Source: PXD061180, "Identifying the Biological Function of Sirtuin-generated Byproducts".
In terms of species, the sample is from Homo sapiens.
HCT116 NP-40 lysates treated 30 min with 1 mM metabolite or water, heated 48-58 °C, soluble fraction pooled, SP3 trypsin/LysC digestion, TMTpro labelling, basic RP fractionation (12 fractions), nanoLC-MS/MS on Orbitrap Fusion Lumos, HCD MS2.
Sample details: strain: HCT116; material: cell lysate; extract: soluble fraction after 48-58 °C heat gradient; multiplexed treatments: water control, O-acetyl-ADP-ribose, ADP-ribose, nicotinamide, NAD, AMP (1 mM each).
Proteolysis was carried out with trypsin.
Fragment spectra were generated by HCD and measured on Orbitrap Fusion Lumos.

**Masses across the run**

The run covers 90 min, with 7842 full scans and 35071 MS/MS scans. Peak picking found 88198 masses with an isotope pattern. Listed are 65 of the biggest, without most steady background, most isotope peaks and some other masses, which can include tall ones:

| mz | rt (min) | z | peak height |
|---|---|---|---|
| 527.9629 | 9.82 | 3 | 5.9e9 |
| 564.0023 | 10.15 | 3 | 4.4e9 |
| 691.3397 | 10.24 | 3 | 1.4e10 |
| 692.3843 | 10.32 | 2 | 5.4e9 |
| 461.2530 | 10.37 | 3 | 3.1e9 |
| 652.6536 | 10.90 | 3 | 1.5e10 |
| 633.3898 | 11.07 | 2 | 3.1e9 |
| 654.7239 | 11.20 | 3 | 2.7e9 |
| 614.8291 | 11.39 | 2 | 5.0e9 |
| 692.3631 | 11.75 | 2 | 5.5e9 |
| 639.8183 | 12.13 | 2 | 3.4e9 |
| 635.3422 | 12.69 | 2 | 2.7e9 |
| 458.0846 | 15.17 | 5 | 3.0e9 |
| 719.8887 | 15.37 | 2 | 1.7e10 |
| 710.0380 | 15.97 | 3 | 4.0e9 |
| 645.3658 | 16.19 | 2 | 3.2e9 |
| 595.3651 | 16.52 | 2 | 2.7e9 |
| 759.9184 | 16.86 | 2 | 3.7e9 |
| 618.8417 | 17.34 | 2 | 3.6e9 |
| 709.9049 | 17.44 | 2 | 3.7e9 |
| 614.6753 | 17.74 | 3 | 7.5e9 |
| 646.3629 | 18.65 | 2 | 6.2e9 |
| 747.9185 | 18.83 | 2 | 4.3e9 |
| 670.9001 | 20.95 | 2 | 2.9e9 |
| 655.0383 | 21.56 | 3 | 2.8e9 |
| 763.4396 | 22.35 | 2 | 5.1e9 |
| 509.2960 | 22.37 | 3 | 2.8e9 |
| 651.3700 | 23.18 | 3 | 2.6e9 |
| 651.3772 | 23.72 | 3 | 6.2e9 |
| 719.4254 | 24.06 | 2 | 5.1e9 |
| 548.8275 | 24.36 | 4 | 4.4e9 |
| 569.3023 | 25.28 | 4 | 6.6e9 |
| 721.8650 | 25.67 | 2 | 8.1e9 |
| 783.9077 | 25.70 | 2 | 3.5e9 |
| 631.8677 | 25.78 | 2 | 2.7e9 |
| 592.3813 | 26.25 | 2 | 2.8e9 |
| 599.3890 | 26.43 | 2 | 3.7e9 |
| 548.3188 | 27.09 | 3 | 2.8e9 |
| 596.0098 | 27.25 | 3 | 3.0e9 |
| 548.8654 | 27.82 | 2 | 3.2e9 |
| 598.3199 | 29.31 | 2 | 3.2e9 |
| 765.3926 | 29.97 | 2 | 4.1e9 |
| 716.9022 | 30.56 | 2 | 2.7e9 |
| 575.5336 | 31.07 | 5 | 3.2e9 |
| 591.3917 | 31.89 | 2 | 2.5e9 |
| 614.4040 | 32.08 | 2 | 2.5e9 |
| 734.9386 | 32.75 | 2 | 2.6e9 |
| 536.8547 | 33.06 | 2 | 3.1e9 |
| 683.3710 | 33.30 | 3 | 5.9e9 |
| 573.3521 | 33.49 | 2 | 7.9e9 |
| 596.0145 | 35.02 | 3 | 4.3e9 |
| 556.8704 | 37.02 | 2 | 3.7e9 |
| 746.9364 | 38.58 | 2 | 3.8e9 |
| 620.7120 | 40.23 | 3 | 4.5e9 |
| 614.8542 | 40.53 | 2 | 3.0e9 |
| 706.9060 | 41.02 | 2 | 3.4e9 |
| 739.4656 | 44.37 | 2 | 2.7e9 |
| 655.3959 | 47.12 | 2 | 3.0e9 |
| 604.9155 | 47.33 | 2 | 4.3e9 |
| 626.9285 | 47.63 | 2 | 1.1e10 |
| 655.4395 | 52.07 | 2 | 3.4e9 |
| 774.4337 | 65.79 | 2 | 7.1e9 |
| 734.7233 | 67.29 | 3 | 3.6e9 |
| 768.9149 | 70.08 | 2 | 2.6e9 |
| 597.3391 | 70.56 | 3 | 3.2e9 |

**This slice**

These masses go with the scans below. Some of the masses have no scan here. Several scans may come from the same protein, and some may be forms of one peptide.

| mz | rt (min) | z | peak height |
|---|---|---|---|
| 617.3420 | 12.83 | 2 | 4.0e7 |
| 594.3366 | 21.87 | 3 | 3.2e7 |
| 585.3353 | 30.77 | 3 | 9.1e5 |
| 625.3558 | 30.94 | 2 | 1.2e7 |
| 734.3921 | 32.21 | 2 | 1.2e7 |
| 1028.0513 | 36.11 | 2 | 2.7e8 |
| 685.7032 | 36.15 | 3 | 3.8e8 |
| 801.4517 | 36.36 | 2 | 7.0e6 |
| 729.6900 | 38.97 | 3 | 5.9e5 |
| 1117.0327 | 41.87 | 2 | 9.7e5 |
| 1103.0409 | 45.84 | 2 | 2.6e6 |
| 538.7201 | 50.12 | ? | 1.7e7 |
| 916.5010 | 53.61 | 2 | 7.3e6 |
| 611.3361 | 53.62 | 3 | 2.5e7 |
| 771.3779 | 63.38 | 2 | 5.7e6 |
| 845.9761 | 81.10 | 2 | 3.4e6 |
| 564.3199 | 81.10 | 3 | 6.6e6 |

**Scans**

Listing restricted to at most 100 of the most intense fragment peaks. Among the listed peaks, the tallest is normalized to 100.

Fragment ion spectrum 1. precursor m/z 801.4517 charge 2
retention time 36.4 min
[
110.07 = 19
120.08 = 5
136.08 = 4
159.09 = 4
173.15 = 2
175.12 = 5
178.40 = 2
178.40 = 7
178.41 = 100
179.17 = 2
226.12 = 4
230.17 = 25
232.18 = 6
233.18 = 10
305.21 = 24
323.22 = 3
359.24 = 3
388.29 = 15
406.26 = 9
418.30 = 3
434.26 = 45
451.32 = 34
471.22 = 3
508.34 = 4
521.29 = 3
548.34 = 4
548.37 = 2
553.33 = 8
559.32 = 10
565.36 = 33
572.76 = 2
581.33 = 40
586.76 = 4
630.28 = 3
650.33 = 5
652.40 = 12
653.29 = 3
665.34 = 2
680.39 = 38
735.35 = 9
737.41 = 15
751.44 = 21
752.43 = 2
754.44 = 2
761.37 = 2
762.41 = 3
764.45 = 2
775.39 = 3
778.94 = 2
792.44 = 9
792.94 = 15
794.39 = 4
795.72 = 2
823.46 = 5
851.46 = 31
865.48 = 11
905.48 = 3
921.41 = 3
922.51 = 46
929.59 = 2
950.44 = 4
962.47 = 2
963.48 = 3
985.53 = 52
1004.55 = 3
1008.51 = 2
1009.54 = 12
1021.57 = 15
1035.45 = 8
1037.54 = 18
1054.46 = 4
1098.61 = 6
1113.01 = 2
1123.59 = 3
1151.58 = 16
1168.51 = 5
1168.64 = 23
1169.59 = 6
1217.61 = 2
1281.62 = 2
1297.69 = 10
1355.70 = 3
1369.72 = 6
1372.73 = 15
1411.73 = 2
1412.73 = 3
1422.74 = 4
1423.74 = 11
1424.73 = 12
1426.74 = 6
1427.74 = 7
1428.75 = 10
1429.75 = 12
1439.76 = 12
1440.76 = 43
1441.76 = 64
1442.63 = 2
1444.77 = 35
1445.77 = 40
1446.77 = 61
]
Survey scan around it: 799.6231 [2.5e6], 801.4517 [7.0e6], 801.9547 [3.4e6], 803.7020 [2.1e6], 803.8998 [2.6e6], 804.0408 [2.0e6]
Assignments:
* 451.32 = y1 +K[+304.2071]
* 565.36 = y2 +N
* 751.44 = y3 +W
* 865.48 = y4 +N
* 922.51 = y5 +G
* 1021.57 = y6 +V
* 1168.64 = y7 +F
* 434.26 = b1 +[+304.2071]-E
* 581.33 = b2 +F
* 680.39 = b3 +V
* 737.41 = b4 +G
* 851.46 = b5 +N
* 1037.54 = b6 +W
* 1151.58 = b7 +N
* 548.34 = y2-NH3
* 905.48 = y5-NH3
* 1004.55 = y6-NH3
* 406.26 = a1
* 553.33 = a2
* 652.40 = a3
* 823.46 = a5
* 1009.54 = a6
* 1123.59 = a7
* 792.44 = parent-H2O^2+
* 792.94 = parent-NH3^2+
* 120.08 = Imm-F
* 159.09 = Imm-W
* 305.21 = tag ion
Match: [+304.2071]-EFVGNWNK[+304.2071]
Posterior probability: 99%

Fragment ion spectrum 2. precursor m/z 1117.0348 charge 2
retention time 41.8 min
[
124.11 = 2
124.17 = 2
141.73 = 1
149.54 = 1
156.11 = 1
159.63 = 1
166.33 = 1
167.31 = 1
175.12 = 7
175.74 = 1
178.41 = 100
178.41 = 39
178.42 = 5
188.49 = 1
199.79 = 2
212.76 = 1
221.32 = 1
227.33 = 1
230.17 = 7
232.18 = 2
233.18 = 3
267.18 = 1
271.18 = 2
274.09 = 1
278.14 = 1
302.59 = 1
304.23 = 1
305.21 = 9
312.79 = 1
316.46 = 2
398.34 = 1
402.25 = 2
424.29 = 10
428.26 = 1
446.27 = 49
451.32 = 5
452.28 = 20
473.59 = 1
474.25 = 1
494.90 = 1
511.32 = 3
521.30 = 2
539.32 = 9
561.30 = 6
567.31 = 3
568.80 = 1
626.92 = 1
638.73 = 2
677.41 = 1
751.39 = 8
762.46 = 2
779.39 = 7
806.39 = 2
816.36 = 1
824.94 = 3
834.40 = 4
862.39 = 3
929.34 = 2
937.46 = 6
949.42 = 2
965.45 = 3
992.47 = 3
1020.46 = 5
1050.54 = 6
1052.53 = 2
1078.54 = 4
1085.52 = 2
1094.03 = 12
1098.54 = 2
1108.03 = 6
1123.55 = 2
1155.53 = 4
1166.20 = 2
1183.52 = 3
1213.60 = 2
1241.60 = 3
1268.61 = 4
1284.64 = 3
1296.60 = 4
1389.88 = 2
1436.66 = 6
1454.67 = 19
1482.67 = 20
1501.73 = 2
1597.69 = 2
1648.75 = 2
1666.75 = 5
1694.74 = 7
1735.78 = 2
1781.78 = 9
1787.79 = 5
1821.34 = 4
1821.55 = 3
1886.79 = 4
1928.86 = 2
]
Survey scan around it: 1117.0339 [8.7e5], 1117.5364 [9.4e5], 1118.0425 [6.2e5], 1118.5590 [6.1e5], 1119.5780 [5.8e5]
Assignments:
* 175.12 = y1 +R
* 446.27 = y4 +GTL
* 561.30 = y5 +D
* 862.39 = y8 +GS[+27.9949]E
* 949.42 = y9 +S
* 1020.46 = y10 +A
* 1183.52 = y11 +Y
* 1296.60 = y12 +L
* 1482.67 = y14 +GE
* 1597.69 = y15 +D
* 1694.74 = y16 +P
* 1781.78 = y17 +S
* 452.28 = b1 +[+304.2071]-F
* 539.32 = b2 +S
* 751.39 = b4 +PD
* 937.46 = b6 +GE
* 1050.54 = b7 +L
* 1213.60 = b8 +Y
* 1284.64 = b9 +A
* 1787.79 = b14
* 271.18 = y2-NH3
* 428.26 = y4-H2O
* 521.30 = b2-H2O
* 424.29 = a1
* 511.32 = a2
* 1108.03 = parent-H2O^2+
* 305.21 = tag ion
Match: [+304.2071]-FSPDGELYASGS[+27.9949]EDGTLR
Posterior probability: 50%
Other candidates: [+304.2071]-FSPDGELYAS[+27.9949]GSEDGTLR, 40%
The site of the modification is ambiguous.

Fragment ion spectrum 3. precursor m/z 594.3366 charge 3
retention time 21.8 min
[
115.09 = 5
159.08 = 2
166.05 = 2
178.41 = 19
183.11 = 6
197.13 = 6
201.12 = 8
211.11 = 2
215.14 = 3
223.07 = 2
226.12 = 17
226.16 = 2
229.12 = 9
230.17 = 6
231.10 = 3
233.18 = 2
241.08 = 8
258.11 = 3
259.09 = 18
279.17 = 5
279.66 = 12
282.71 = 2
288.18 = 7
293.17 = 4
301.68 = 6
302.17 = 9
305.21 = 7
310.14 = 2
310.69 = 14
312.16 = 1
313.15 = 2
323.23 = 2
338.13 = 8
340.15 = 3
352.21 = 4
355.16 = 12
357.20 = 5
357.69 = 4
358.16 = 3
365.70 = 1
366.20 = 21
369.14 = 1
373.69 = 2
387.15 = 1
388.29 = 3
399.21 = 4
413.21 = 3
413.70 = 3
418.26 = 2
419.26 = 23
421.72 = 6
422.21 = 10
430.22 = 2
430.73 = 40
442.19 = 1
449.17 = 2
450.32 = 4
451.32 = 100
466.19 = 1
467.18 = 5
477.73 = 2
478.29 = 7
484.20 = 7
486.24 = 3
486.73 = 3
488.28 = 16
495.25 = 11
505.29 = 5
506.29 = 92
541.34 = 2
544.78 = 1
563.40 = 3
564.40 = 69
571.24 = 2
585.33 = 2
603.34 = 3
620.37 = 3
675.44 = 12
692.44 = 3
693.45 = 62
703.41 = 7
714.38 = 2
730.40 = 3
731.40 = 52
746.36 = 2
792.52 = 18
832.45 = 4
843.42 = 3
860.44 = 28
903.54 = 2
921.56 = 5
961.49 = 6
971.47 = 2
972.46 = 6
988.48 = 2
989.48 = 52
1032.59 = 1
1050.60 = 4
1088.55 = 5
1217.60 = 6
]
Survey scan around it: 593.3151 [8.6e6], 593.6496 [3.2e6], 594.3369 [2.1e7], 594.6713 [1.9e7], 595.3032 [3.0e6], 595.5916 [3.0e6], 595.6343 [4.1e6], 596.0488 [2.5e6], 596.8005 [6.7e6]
Assignments:
* 451.32 = y1 +K[+304.2071]
* 226.16 = y1^2+
* 564.40 = y2 +L
* 282.71 = y2^2+
* 693.45 = y3 +E
* 792.52 = y4 +V
* 921.56 = y5 +E
* 1050.60 = y6 +E
* 419.26 = b1 +[+304.2071]-N
* 506.29 = b2 +S
* 603.34 = b3 +P
* 731.40 = b4 +Q
* 860.44 = b5 +E
* 989.48 = b6 +E
* 1088.55 = b7 +V
* 1217.60 = b8 +E
* 675.44 = y3-H2O
* 903.54 = y5-H2O
* 1032.59 = y6-H2O
* 488.28 = b2-H2O
* 585.33 = b3-H2O
* 714.38 = b4-NH3
* 843.42 = b5-NH3
* 971.47 = b6-H2O
* 972.46 = b6-NH3
* 478.29 = a2
* 703.41 = a4
* 832.45 = a5
* 961.49 = a6
* 201.12 = int EV-CO
* 211.11 = int EV-H2O
* 226.12 = int PQ
* 229.12 = int EV
* 231.10 = int EE-CO
* 241.08 = int EE-H2O
* 258.11 = int QE
* 259.09 = int EE
* 313.15 = int SPQ
* 340.15 = int EEV-H2O
* 355.16 = int PQE
* 358.16 = int EEV
* 369.14 = int QEE-H2O
* 387.15 = int QEE
* 442.19 = int SPQE
* 484.20 = int PQEE
* 305.21 = tag ion
Match: [+304.2071]-NSPQEEVELK[+304.2071]
Posterior probability: 99%

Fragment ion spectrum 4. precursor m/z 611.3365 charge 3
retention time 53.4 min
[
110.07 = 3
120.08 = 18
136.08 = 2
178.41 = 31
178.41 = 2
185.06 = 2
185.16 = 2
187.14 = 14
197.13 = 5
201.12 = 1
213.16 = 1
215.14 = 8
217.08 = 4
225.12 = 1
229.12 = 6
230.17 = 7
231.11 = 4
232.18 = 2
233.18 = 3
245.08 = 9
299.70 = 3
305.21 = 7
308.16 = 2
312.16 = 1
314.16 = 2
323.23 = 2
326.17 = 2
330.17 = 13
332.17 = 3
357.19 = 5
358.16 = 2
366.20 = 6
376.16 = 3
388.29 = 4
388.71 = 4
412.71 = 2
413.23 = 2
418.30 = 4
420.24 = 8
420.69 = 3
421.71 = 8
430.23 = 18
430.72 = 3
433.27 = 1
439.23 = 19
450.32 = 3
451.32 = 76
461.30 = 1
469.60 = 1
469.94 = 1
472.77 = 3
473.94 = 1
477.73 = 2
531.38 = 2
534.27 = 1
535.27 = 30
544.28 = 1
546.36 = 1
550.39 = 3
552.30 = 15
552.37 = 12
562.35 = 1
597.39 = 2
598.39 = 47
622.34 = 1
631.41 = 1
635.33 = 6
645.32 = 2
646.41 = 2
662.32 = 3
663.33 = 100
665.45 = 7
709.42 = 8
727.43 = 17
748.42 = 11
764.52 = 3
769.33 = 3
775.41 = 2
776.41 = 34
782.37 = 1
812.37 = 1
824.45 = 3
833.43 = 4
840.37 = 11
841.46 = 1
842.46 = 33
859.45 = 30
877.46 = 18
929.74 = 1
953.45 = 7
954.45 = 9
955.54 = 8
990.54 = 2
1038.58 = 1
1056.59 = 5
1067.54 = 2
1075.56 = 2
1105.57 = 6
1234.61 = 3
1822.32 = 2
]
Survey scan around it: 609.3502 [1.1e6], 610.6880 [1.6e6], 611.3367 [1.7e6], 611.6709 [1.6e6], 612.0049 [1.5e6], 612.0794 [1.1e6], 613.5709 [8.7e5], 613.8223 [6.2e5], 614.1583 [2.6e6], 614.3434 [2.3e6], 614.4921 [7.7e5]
Assignments:
* 451.32 = y1 +K[+304.2071]
* 598.39 = y2 +F
* 299.70 = y2^2+
* 727.43 = y3 +E
* 842.46 = y4 +D
* 955.54 = y5 +L
* 1056.59 = y6 +T
* 420.24 = b1 +[+304.2071]-D
* 535.27 = b2 +D
* 663.33 = b3 +Q
* 776.41 = b4 +I
* 877.46 = b5 +T
* 990.54 = b6 +L
* 1105.57 = b7 +D
* 1234.61 = b8 +E
* 709.42 = y3-H2O
* 824.45 = y4-H2O
* 1038.58 = y6-H2O
* 645.32 = b3-H2O
* 859.45 = b5-H2O
* 635.33 = a3
* 748.42 = a4
* 187.14 = int IT-CO
* 197.13 = int IT-H2O
* 201.12 = int LD-CO
* 215.14 = int IT
* 217.08 = int DE-CO
* 229.12 = int LD
* 245.08 = int DE
* 312.16 = int TLD-H2O
* 330.17 = int TLD
* 358.16 = int LDE
* 120.08 = Imm-F
* 305.21 = tag ion
Match: [+304.2071]-DDQITLDEFK[+304.2071]
Posterior probability: 99%

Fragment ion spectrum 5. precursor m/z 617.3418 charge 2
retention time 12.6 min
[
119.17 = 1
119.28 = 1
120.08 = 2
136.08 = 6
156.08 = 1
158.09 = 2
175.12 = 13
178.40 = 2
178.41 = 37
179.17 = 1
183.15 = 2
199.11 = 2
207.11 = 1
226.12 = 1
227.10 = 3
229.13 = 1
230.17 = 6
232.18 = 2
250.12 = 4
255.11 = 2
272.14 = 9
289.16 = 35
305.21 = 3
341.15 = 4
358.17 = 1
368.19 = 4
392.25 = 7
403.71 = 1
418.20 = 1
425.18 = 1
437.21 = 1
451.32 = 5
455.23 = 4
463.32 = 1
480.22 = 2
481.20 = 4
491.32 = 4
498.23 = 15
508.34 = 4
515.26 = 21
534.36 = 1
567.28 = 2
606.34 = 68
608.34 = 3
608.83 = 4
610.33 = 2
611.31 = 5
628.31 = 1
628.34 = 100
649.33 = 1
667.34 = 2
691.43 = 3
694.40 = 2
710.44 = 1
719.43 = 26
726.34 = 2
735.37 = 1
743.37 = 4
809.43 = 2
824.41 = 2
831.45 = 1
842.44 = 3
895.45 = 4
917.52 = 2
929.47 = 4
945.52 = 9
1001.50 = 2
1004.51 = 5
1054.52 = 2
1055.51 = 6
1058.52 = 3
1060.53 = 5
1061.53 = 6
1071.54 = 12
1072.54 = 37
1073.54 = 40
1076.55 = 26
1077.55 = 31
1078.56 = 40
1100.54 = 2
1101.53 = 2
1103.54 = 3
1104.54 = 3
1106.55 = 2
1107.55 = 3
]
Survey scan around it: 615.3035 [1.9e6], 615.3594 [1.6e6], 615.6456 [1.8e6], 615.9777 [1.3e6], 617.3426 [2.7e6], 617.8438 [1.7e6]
Assignments:
* 175.12 = y1 +R
* 289.16 = y2 +N
* 418.20 = y3 +E
* 515.26 = y4 +P
* 628.34 = y5 +I
* 743.37 = y6 +D
* 842.44 = y7 +V
* 392.25 = b1 +[+304.2071]-S
* 491.32 = b2 +V
* 606.34 = b3 +D
* 719.43 = b4 +I
* 945.52 = b6 +PE
* 158.09 = y1-NH3
* 272.14 = y2-NH3
* 498.23 = y4-NH3
* 610.33 = y5-H2O
* 611.31 = y5-NH3
* 726.34 = y6-NH3
* 463.32 = a2
* 691.43 = a4
* 917.52 = a6
* 608.34 = parent-H2O^2+
* 608.83 = parent-NH3^2+
* 199.11 = int PE-CO
* 227.10 = int PE
* 341.15 = int PEN
* 305.21 = tag ion
Match: [+304.2071]-SVDIPENR
Posterior probability: 99%

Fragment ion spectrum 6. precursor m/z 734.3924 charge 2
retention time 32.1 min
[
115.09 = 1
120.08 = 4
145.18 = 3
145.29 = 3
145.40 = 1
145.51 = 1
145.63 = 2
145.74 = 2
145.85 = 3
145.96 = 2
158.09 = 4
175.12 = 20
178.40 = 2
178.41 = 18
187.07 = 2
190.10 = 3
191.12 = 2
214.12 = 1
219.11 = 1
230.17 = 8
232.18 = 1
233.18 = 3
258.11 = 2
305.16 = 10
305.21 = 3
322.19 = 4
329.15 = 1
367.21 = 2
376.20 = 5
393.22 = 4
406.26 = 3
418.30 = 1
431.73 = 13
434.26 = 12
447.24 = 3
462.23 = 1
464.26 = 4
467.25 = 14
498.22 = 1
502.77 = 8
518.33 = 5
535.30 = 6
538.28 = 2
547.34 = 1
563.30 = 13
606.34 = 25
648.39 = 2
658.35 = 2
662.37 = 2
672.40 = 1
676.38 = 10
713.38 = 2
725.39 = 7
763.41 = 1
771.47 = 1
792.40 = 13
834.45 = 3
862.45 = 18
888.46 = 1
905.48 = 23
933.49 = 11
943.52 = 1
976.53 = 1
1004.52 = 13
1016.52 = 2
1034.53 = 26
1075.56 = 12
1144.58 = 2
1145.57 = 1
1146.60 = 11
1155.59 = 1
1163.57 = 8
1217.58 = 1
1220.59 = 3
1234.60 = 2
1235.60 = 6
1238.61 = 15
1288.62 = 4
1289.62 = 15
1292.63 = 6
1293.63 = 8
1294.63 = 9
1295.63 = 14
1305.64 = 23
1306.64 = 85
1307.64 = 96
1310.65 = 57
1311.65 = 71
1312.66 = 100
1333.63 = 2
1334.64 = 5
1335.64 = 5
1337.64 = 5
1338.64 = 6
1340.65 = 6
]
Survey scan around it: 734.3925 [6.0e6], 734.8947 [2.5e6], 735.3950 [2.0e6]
Assignments:
* 175.12 = y1 +R
* 322.19 = y2 +F
* 393.22 = y3 +A
* 464.26 = y4 +A
* 535.30 = y5 +A
* 606.34 = y6 +A
* 792.40 = y8 +GE
* 905.48 = y9 +L
* 1034.53 = y10 +E
* 434.26 = b1 +[+304.2071]-E
* 563.30 = b2 +E
* 676.38 = b3 +L
* 862.45 = b5 +GE
* 933.49 = b6 +A
* 1004.52 = b7 +A
* 1075.56 = b8 +A
* 1146.60 = b9 +A
* 158.09 = y1-NH3
* 305.16 = y2-NH3
* 376.20 = y3-NH3
* 447.24 = y4-NH3
* 888.46 = y9-NH3
* 1016.52 = y10-H2O
* 406.26 = a1
* 648.39 = a3
* 834.45 = a5
* 976.53 = a7
* 725.39 = parent-H2O^2+
* 214.12 = int AAA
* 258.11 = int GEA
* 329.15 = int GEAA
* 120.08 = Imm-F
* 305.21 = tag ion
Match: [+304.2071]-EELGEAAAAFR
Posterior probability: 99%

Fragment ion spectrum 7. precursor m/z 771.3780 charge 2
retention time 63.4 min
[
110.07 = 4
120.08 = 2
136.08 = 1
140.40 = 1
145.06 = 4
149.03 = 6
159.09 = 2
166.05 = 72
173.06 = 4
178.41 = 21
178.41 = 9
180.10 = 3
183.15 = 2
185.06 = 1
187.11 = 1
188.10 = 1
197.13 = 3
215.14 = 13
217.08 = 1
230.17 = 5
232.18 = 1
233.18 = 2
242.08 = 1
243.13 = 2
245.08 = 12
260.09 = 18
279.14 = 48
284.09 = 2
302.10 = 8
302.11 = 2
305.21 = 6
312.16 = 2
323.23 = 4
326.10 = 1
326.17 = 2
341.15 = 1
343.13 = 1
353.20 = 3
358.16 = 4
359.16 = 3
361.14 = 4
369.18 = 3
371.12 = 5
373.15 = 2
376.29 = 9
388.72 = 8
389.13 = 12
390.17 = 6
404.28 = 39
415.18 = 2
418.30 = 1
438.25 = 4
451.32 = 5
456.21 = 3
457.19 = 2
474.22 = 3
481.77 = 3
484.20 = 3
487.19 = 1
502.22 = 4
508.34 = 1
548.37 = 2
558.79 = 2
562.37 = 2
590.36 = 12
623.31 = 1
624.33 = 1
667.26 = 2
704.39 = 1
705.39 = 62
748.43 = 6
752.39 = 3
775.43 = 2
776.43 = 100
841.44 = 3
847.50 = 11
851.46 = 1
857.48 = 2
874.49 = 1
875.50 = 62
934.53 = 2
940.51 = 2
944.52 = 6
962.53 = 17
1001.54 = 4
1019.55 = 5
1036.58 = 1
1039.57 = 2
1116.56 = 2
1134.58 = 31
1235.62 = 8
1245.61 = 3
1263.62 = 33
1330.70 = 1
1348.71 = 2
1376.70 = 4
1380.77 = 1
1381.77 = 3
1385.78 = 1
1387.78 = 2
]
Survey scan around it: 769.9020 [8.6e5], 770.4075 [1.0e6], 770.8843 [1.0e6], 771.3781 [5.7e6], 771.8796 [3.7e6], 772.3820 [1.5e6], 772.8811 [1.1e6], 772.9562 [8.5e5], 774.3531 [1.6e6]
Assignments:
* 166.05 = y1 +M[+15.9949]
* 279.14 = y2 +L
* 667.26 = y6
* 404.28 = b1 +[+304.2071]-V
* 590.36 = b2 +W
* 705.39 = b3 +D
* 776.43 = b4 +A
* 875.50 = b5 +V
* 962.53 = b6 +S
* 1019.55 = b7 +G
* 1134.58 = b8 +D
* 1263.62 = b9 +E
* 1376.70 = b10 +L
* 215.14 = y2-CH4SO
* 390.17 = y3-H2O
* 857.48 = b5-H2O
* 944.52 = b6-H2O
* 1001.54 = b7-H2O
* 1116.56 = b8-H2O
* 1245.61 = b9-H2O
* 376.29 = a1
* 562.37 = a2
* 748.43 = a4
* 847.50 = a5
* 934.53 = a6
* 1235.62 = a9
* 1348.71 = a10
* 145.06 = int SG
* 173.06 = int GD
* 187.11 = int VS
* 217.08 = int DE-CO
* 242.08 = int SGD-H2O
* 243.13 = int EL
* 245.08 = int DE
* 260.09 = int SGD
* 284.09 = int GDE-H2O
* 302.10 = int GDE
* 302.11 = int WD
* 358.16 = int DEL
* 359.16 = int VSGD
* 373.15 = int WDA
* 389.13 = int SGDE
* 415.18 = int GDEL
* 159.09 = Imm-W
* 305.21 = tag ion
Match: [+304.2071]-VWDAVSGDELM[+15.9949]
Posterior probability: 99%

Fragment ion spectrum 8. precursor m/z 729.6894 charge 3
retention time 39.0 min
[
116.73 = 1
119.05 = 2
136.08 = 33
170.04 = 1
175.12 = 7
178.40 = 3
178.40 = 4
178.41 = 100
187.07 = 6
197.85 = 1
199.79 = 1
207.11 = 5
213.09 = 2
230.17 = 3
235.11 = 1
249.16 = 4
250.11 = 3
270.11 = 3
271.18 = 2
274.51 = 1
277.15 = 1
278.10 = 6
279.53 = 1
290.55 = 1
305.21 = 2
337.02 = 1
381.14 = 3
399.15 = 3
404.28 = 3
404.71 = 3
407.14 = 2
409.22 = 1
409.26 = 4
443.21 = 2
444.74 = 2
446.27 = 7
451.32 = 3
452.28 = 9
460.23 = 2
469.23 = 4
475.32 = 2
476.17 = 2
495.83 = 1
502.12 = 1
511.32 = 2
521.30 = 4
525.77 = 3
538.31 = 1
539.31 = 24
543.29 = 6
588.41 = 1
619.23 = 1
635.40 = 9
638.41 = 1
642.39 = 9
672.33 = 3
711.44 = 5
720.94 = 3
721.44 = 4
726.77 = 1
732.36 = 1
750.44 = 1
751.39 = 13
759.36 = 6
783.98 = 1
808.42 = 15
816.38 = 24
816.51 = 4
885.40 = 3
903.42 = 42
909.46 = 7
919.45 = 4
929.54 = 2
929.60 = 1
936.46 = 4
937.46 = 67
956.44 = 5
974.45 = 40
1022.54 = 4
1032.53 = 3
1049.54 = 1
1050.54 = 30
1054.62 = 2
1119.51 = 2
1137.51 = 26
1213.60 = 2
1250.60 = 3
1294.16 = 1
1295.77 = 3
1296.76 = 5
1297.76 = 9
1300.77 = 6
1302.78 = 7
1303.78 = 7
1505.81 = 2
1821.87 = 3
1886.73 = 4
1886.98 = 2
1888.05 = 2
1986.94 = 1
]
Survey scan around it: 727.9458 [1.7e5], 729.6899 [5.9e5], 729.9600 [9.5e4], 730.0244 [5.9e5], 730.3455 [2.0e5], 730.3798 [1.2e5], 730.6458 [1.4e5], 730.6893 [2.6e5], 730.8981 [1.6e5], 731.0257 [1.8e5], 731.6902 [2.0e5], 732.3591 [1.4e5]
Assignments:
* 175.12 = y1 +R
* 446.27 = y4 +GTL
* 543.29 = y5 +D[-18.0106]
* 672.33 = y6 +E
* 759.36 = y7 +S
* 816.38 = y8 +G
* 903.42 = y9 +S
* 974.45 = y10 +A
* 1137.51 = y11 +Y
* 1250.60 = y12 +L
* 452.28 = b1 +[+304.2071]-F
* 539.31 = b2 +S
* 751.39 = b4 +PD
* 808.42 = b5 +G
* 937.46 = b6 +E
* 1050.54 = b7 +L
* 1213.60 = b8 +Y
* 271.18 = y2-NH3
* 885.40 = y9-H2O
* 443.21 = y9-H2O^2+
* 956.44 = y10-H2O
* 1119.51 = y11-H2O
* 521.30 = b2-H2O
* 919.45 = b6-H2O
* 1032.53 = b7-H2O
* 511.32 = a2
* 909.46 = a6
* 1022.54 = a7
* 187.07 = int GE
* 207.11 = int YA-CO
* 213.09 = int PD
* 235.11 = int YA
* 249.16 = int LY-CO
* 270.11 = int PDG
* 277.15 = int LY
* 399.15 = int PDGE
* 136.08 = Imm-Y
* 305.21 = tag ion
Match: [+304.2071]-FSPDGELYASGSED[-18.0106]GTLR
Posterior probability: 85%

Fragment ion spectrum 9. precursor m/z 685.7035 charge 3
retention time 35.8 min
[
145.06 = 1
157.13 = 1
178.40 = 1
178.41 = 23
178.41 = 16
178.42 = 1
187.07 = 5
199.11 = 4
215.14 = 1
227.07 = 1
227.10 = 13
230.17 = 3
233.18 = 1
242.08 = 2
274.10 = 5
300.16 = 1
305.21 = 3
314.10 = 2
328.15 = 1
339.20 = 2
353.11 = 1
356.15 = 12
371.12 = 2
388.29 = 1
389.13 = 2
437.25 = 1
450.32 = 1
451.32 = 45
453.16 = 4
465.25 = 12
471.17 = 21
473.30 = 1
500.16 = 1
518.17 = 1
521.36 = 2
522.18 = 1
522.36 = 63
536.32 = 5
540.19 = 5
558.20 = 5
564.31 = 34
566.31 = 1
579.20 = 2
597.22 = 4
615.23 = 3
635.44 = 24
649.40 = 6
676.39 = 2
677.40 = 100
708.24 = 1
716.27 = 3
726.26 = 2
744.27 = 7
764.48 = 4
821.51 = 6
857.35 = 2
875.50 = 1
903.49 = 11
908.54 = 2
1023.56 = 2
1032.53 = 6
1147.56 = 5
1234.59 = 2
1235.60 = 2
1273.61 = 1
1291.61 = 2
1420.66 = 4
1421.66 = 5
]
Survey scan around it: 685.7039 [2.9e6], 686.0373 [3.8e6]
Assignments:
* 451.32 = y1 +K[+304.2071]
* 522.36 = y2 +A
* 635.44 = y3 +L
* 764.48 = y4 +E
* 821.51 = y5 +G
* 908.54 = y6 +S
* 1023.56 = y7 +D
* 465.25 = b1 +[+304.2071]-C[+57.0215]
* 564.31 = b2 +V
* 677.40 = b3 +L
* 903.49 = b5 +PE
* 1032.53 = b6 +E
* 1147.56 = b7 +D
* 1234.59 = b8 +S
* 1291.61 = b9 +G
* 1420.66 = b10 +E
* 1273.61 = b9-H2O
* 437.25 = a1
* 536.32 = a2
* 649.40 = a3
* 875.50 = a5
* 145.06 = int SG
* 187.07 = int GE
* 199.11 = int PE-CO
* 227.10 = int PE
* 274.10 = int SGE
* 300.16 = int GEL
* 356.15 = int PEE
* 389.13 = int EDSG
* 471.17 = int PEED
* 558.20 = int PEEDS
* 615.23 = int PEEDSG
* 305.21 = tag ion
* 1235.60 = b8 isotope
* 1421.66 = b10 isotope
Match: [+304.2071]-C[+57.0215]VLPEEDSGELAK[+304.2071]
Posterior probability: 99%

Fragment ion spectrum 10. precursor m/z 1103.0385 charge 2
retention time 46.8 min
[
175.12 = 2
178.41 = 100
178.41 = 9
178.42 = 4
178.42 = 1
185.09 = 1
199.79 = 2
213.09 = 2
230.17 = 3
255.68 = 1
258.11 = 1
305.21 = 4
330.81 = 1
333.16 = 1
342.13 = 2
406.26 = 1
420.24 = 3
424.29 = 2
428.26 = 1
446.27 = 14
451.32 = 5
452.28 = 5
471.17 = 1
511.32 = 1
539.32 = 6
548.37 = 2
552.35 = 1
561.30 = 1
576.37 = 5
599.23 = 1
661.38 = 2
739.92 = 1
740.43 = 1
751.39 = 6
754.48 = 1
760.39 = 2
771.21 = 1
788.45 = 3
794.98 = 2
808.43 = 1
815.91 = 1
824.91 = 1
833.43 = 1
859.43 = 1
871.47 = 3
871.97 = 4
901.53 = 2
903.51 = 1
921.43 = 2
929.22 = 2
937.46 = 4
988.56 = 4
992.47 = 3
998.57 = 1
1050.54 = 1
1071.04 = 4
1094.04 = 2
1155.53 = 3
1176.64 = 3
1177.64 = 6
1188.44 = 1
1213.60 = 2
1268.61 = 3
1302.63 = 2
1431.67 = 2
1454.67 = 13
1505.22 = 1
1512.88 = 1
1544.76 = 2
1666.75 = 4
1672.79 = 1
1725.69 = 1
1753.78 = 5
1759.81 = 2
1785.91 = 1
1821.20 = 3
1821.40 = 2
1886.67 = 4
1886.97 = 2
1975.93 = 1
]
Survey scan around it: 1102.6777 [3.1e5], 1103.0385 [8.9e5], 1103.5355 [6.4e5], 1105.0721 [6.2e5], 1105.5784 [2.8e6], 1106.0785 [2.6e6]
Relative to scan 8, this peptide measures about 18.02 Da heavier. Recurring here: scan 8's b1, b2, b4, b6, b7, b8, y1 and y4. Shifted by that mass: scan 8's y5 to 561.30, y9 to 921.43, y10 to 992.47, y11 to 1155.53, y12 to 1268.61.
Assignments:
* 175.12 = y1 +R
* 446.27 = y4 +GTL
* 561.30 = y5 +D
* 921.43 = y9
* 992.47 = y10 +A
* 1155.53 = y11 +Y
* 1268.61 = y12 +L
* 1454.67 = y14 +GE
* 1666.75 = y16 +PD
* 1753.78 = y17 +S
* 452.28 = b1 +[+304.2071]-F
* 539.32 = b2 +S
* 751.39 = b4 +PD
* 937.46 = b6 +GE
* 1050.54 = b7 +L
* 1213.60 = b8 +Y
* 1759.81 = b14
* 428.26 = y4-H2O
* 424.29 = a1
* 511.32 = a2
* 1094.04 = parent-H2O^2+
* 305.21 = tag ion
Match: [+304.2071]-FSPDGELYASGSEDGTLR
Posterior probability: 99%

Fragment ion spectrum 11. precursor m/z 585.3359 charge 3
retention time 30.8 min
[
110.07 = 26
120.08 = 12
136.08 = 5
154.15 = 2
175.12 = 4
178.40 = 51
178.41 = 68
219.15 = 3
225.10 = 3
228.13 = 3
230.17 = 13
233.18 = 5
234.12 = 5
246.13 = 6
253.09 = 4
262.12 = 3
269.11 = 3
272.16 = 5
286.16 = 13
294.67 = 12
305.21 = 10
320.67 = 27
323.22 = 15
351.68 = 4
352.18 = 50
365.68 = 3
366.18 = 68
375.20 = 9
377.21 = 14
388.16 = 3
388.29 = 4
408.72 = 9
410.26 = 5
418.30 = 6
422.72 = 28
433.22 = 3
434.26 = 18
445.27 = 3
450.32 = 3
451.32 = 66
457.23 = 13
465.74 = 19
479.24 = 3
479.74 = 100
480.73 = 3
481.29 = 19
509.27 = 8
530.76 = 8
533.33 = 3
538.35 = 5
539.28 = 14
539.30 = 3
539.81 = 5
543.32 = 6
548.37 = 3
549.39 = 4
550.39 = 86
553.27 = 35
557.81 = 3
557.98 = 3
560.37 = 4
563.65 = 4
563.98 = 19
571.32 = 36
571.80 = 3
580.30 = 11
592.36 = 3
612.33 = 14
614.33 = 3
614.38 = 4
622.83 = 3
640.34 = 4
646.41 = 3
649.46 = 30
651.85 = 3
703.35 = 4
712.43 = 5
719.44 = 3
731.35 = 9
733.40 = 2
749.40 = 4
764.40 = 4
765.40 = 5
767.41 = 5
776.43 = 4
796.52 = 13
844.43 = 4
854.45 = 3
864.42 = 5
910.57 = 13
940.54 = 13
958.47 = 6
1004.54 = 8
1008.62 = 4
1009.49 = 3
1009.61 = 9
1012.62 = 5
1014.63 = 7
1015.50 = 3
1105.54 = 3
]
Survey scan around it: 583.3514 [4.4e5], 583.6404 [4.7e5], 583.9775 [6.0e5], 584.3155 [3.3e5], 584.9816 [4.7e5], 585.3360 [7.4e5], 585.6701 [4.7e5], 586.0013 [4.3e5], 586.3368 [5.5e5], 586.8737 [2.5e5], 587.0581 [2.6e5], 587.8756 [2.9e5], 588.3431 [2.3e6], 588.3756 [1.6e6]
Assignments:
* 451.32 = y1 +K[+304.2071]
* 550.39 = y2 +V
* 649.46 = y3 +V
* 796.52 = y4 +F
* 910.57 = y5 +N
* 434.26 = b1 +[+304.2071]-E
* 571.32 = b2 +H
* 286.16 = b2^2+
* 731.35 = b3 +C[+57.0215]
* 366.18 = b3^2+
* 844.43 = b4 +L
* 422.72 = b4^2+
* 958.47 = b5 +N
* 479.74 = b5^2+
* 1105.54 = b6 +F
* 553.27 = b6^2+
* 543.32 = a2
* 703.35 = a3
* 228.13 = int LN
* 234.12 = int NF-CO
* 262.12 = int NF
* 375.20 = int LNF
* 388.16 = int C[+57.0215]LN
* 110.07 = Imm-H
* 120.08 = Imm-F
* 305.21 = tag ion
Match: [+304.2071]-EHC[+57.0215]LNFVVK[+304.2071]
Posterior probability: 99%

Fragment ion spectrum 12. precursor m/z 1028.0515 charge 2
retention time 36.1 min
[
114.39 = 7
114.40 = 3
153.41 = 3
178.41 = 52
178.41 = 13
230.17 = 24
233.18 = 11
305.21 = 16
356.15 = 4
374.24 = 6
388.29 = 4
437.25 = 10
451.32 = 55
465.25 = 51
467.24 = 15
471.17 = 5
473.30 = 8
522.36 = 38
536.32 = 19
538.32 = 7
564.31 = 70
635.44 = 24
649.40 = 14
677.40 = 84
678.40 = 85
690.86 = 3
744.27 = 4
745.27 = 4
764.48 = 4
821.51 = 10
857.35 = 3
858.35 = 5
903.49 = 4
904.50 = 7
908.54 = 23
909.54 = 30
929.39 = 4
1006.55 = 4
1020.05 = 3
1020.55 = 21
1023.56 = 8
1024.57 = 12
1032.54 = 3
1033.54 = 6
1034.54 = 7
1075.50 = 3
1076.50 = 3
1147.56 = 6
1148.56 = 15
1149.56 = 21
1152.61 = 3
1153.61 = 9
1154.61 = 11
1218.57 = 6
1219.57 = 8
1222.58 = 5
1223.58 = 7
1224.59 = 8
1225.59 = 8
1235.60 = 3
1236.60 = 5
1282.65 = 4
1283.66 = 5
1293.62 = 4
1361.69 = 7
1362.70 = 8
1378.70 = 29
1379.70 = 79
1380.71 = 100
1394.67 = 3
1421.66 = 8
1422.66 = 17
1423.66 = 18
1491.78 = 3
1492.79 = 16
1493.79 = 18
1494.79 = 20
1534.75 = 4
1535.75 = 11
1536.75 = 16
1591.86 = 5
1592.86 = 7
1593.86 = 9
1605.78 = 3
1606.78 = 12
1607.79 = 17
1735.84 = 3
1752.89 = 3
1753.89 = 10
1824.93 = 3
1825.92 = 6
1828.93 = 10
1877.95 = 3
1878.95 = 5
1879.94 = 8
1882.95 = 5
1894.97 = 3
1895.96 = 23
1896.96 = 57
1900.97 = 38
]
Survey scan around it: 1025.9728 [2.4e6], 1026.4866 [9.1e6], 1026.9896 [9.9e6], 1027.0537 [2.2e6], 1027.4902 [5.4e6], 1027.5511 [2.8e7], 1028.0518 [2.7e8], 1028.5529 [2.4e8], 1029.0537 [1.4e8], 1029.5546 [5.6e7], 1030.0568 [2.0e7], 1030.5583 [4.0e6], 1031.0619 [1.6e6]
Same neutral mass as scan 9, at another charge and at about the same time. The peaks in common include scan 9's b7, y1, y2, y3, y4, y5, y6 and y7.
Assignments:
* 451.32 = y1 +K[+304.2071]
* 522.36 = y2 +A
* 635.44 = y3 +L
* 764.48 = y4 +E
* 821.51 = y5 +G
* 908.54 = y6 +S
* 1023.56 = y7 +D
* 1152.61 = y8 +E
* 1378.70 = y10 +PE
* 1491.78 = y11 +L
* 465.25 = b1 +[+304.2071]-C[+57.0215]
* 564.31 = b2 +V
* 677.40 = b3 +L
* 903.49 = b5 +PE
* 1032.54 = b6 +E
* 1147.56 = b7 +D
* 437.25 = a1
* 536.32 = a2
* 649.40 = a3
* 356.15 = int PEE
* 471.17 = int PEED
* 305.21 = tag ion
Match: [+304.2071]-C[+57.0215]VLPEEDSGELAK[+304.2071]
Posterior probability: 99%

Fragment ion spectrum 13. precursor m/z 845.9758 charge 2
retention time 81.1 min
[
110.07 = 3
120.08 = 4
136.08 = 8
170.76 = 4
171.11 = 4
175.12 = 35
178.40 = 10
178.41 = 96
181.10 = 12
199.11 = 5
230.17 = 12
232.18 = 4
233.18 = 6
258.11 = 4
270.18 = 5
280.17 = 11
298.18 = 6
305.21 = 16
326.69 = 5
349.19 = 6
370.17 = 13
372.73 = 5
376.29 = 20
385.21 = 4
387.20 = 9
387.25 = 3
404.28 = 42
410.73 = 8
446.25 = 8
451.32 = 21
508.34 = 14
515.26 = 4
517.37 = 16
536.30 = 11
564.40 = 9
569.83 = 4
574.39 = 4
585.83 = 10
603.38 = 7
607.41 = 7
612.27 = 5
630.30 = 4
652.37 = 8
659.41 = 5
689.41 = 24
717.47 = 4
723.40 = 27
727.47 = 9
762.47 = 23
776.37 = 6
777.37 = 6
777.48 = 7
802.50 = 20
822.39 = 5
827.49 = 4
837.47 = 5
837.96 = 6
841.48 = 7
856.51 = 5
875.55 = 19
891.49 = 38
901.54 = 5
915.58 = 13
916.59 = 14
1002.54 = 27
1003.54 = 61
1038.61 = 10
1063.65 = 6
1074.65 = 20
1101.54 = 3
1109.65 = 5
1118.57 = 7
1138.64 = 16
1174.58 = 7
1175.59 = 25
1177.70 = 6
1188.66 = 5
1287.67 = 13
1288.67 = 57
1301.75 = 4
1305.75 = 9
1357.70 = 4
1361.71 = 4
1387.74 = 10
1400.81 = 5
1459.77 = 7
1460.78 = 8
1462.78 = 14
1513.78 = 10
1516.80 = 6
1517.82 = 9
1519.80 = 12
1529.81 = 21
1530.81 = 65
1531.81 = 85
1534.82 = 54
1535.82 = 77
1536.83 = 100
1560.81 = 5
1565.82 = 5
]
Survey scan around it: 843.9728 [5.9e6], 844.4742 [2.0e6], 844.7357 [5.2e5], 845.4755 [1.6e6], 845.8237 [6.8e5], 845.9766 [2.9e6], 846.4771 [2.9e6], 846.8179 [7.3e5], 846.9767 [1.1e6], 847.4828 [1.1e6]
Assignments:
* 175.12 = y1 +R
* 387.20 = y3 +PD
* 515.26 = y4 +Q
* 776.37 = y6 +FN
* 1002.54 = y8 +LI
* 1174.58 = y10 +GD
* 1287.67 = y11 +L
* 404.28 = b1 +[+304.2071]-V
* 517.37 = b2 +L
* 574.39 = b3 +G
* 689.41 = b4 +D
* 802.50 = b5 +L
* 915.58 = b6 +I
* 370.17 = y3-NH3
* 612.27 = y5-NH3
* 376.29 = a1
* 120.08 = Imm-F
* 305.21 = tag ion
* 916.59 = b6 isotope
Match: [+304.2071]-VLGDLIFNQPDR
Posterior probability: 99%

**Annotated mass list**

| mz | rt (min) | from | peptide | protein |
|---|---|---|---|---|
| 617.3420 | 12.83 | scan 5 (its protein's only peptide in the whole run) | [+304.2071]-SVDIPENR | IAH1 (rests on one peptide) |
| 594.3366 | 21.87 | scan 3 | [+304.2071]-NSPQEEVELK[+304.2071] | BAG1 |
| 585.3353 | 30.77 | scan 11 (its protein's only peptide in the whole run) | [+304.2071]-EHC[+57.0215]LNFVVK[+304.2071] | LZTR1 (rests on one peptide) |
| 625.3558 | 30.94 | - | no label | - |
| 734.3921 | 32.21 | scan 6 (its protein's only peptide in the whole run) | [+304.2071]-EELGEAAAAFR | NUDT16 (rests on one peptide) |
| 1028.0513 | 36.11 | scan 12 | [+304.2071]-C[+57.0215]VLPEEDSGELAK[+304.2071] | STRAP |
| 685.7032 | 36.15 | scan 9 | [+304.2071]-C[+57.0215]VLPEEDSGELAK[+304.2071] | STRAP |
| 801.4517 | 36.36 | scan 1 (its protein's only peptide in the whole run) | [+304.2071]-EFVGNWNK[+304.2071] | MFGE8 (rests on one peptide) |
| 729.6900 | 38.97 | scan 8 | [+304.2071]-FSPDGELYASGSED[-18.0106]GTLR | STRAP |
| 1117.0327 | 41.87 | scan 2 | [+304.2071]-FSPDGELYASGS[+27.9949]EDGTLR (site uncertain) | STRAP |
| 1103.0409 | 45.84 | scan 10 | [+304.2071]-FSPDGELYASGSEDGTLR | STRAP |
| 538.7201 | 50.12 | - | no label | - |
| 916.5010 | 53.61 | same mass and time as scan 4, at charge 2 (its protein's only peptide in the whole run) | [+304.2071]-DDQITLDEFK[+304.2071] | VSNL1 (rests on one peptide) |
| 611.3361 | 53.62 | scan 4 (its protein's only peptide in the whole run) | [+304.2071]-DDQITLDEFK[+304.2071] | VSNL1 (rests on one peptide) |
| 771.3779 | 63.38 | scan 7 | [+304.2071]-VWDAVSGDELM[+15.9949] | STRAP |
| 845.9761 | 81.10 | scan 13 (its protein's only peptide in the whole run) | [+304.2071]-VLGDLIFNQPDR | DCAKD (rests on one peptide) |
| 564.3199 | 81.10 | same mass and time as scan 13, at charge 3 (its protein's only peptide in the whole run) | [+304.2071]-VLGDLIFNQPDR | DCAKD (rests on one peptide) |

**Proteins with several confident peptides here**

- Scans 2, 7, 8, 9, 10 and 12: 3 peptides of Serine-threonine kinase receptor-associated protein (STRAP, Q9Y3F4). These scans cover residues 85-95, 273-290 and 305-317 of its 350 residues.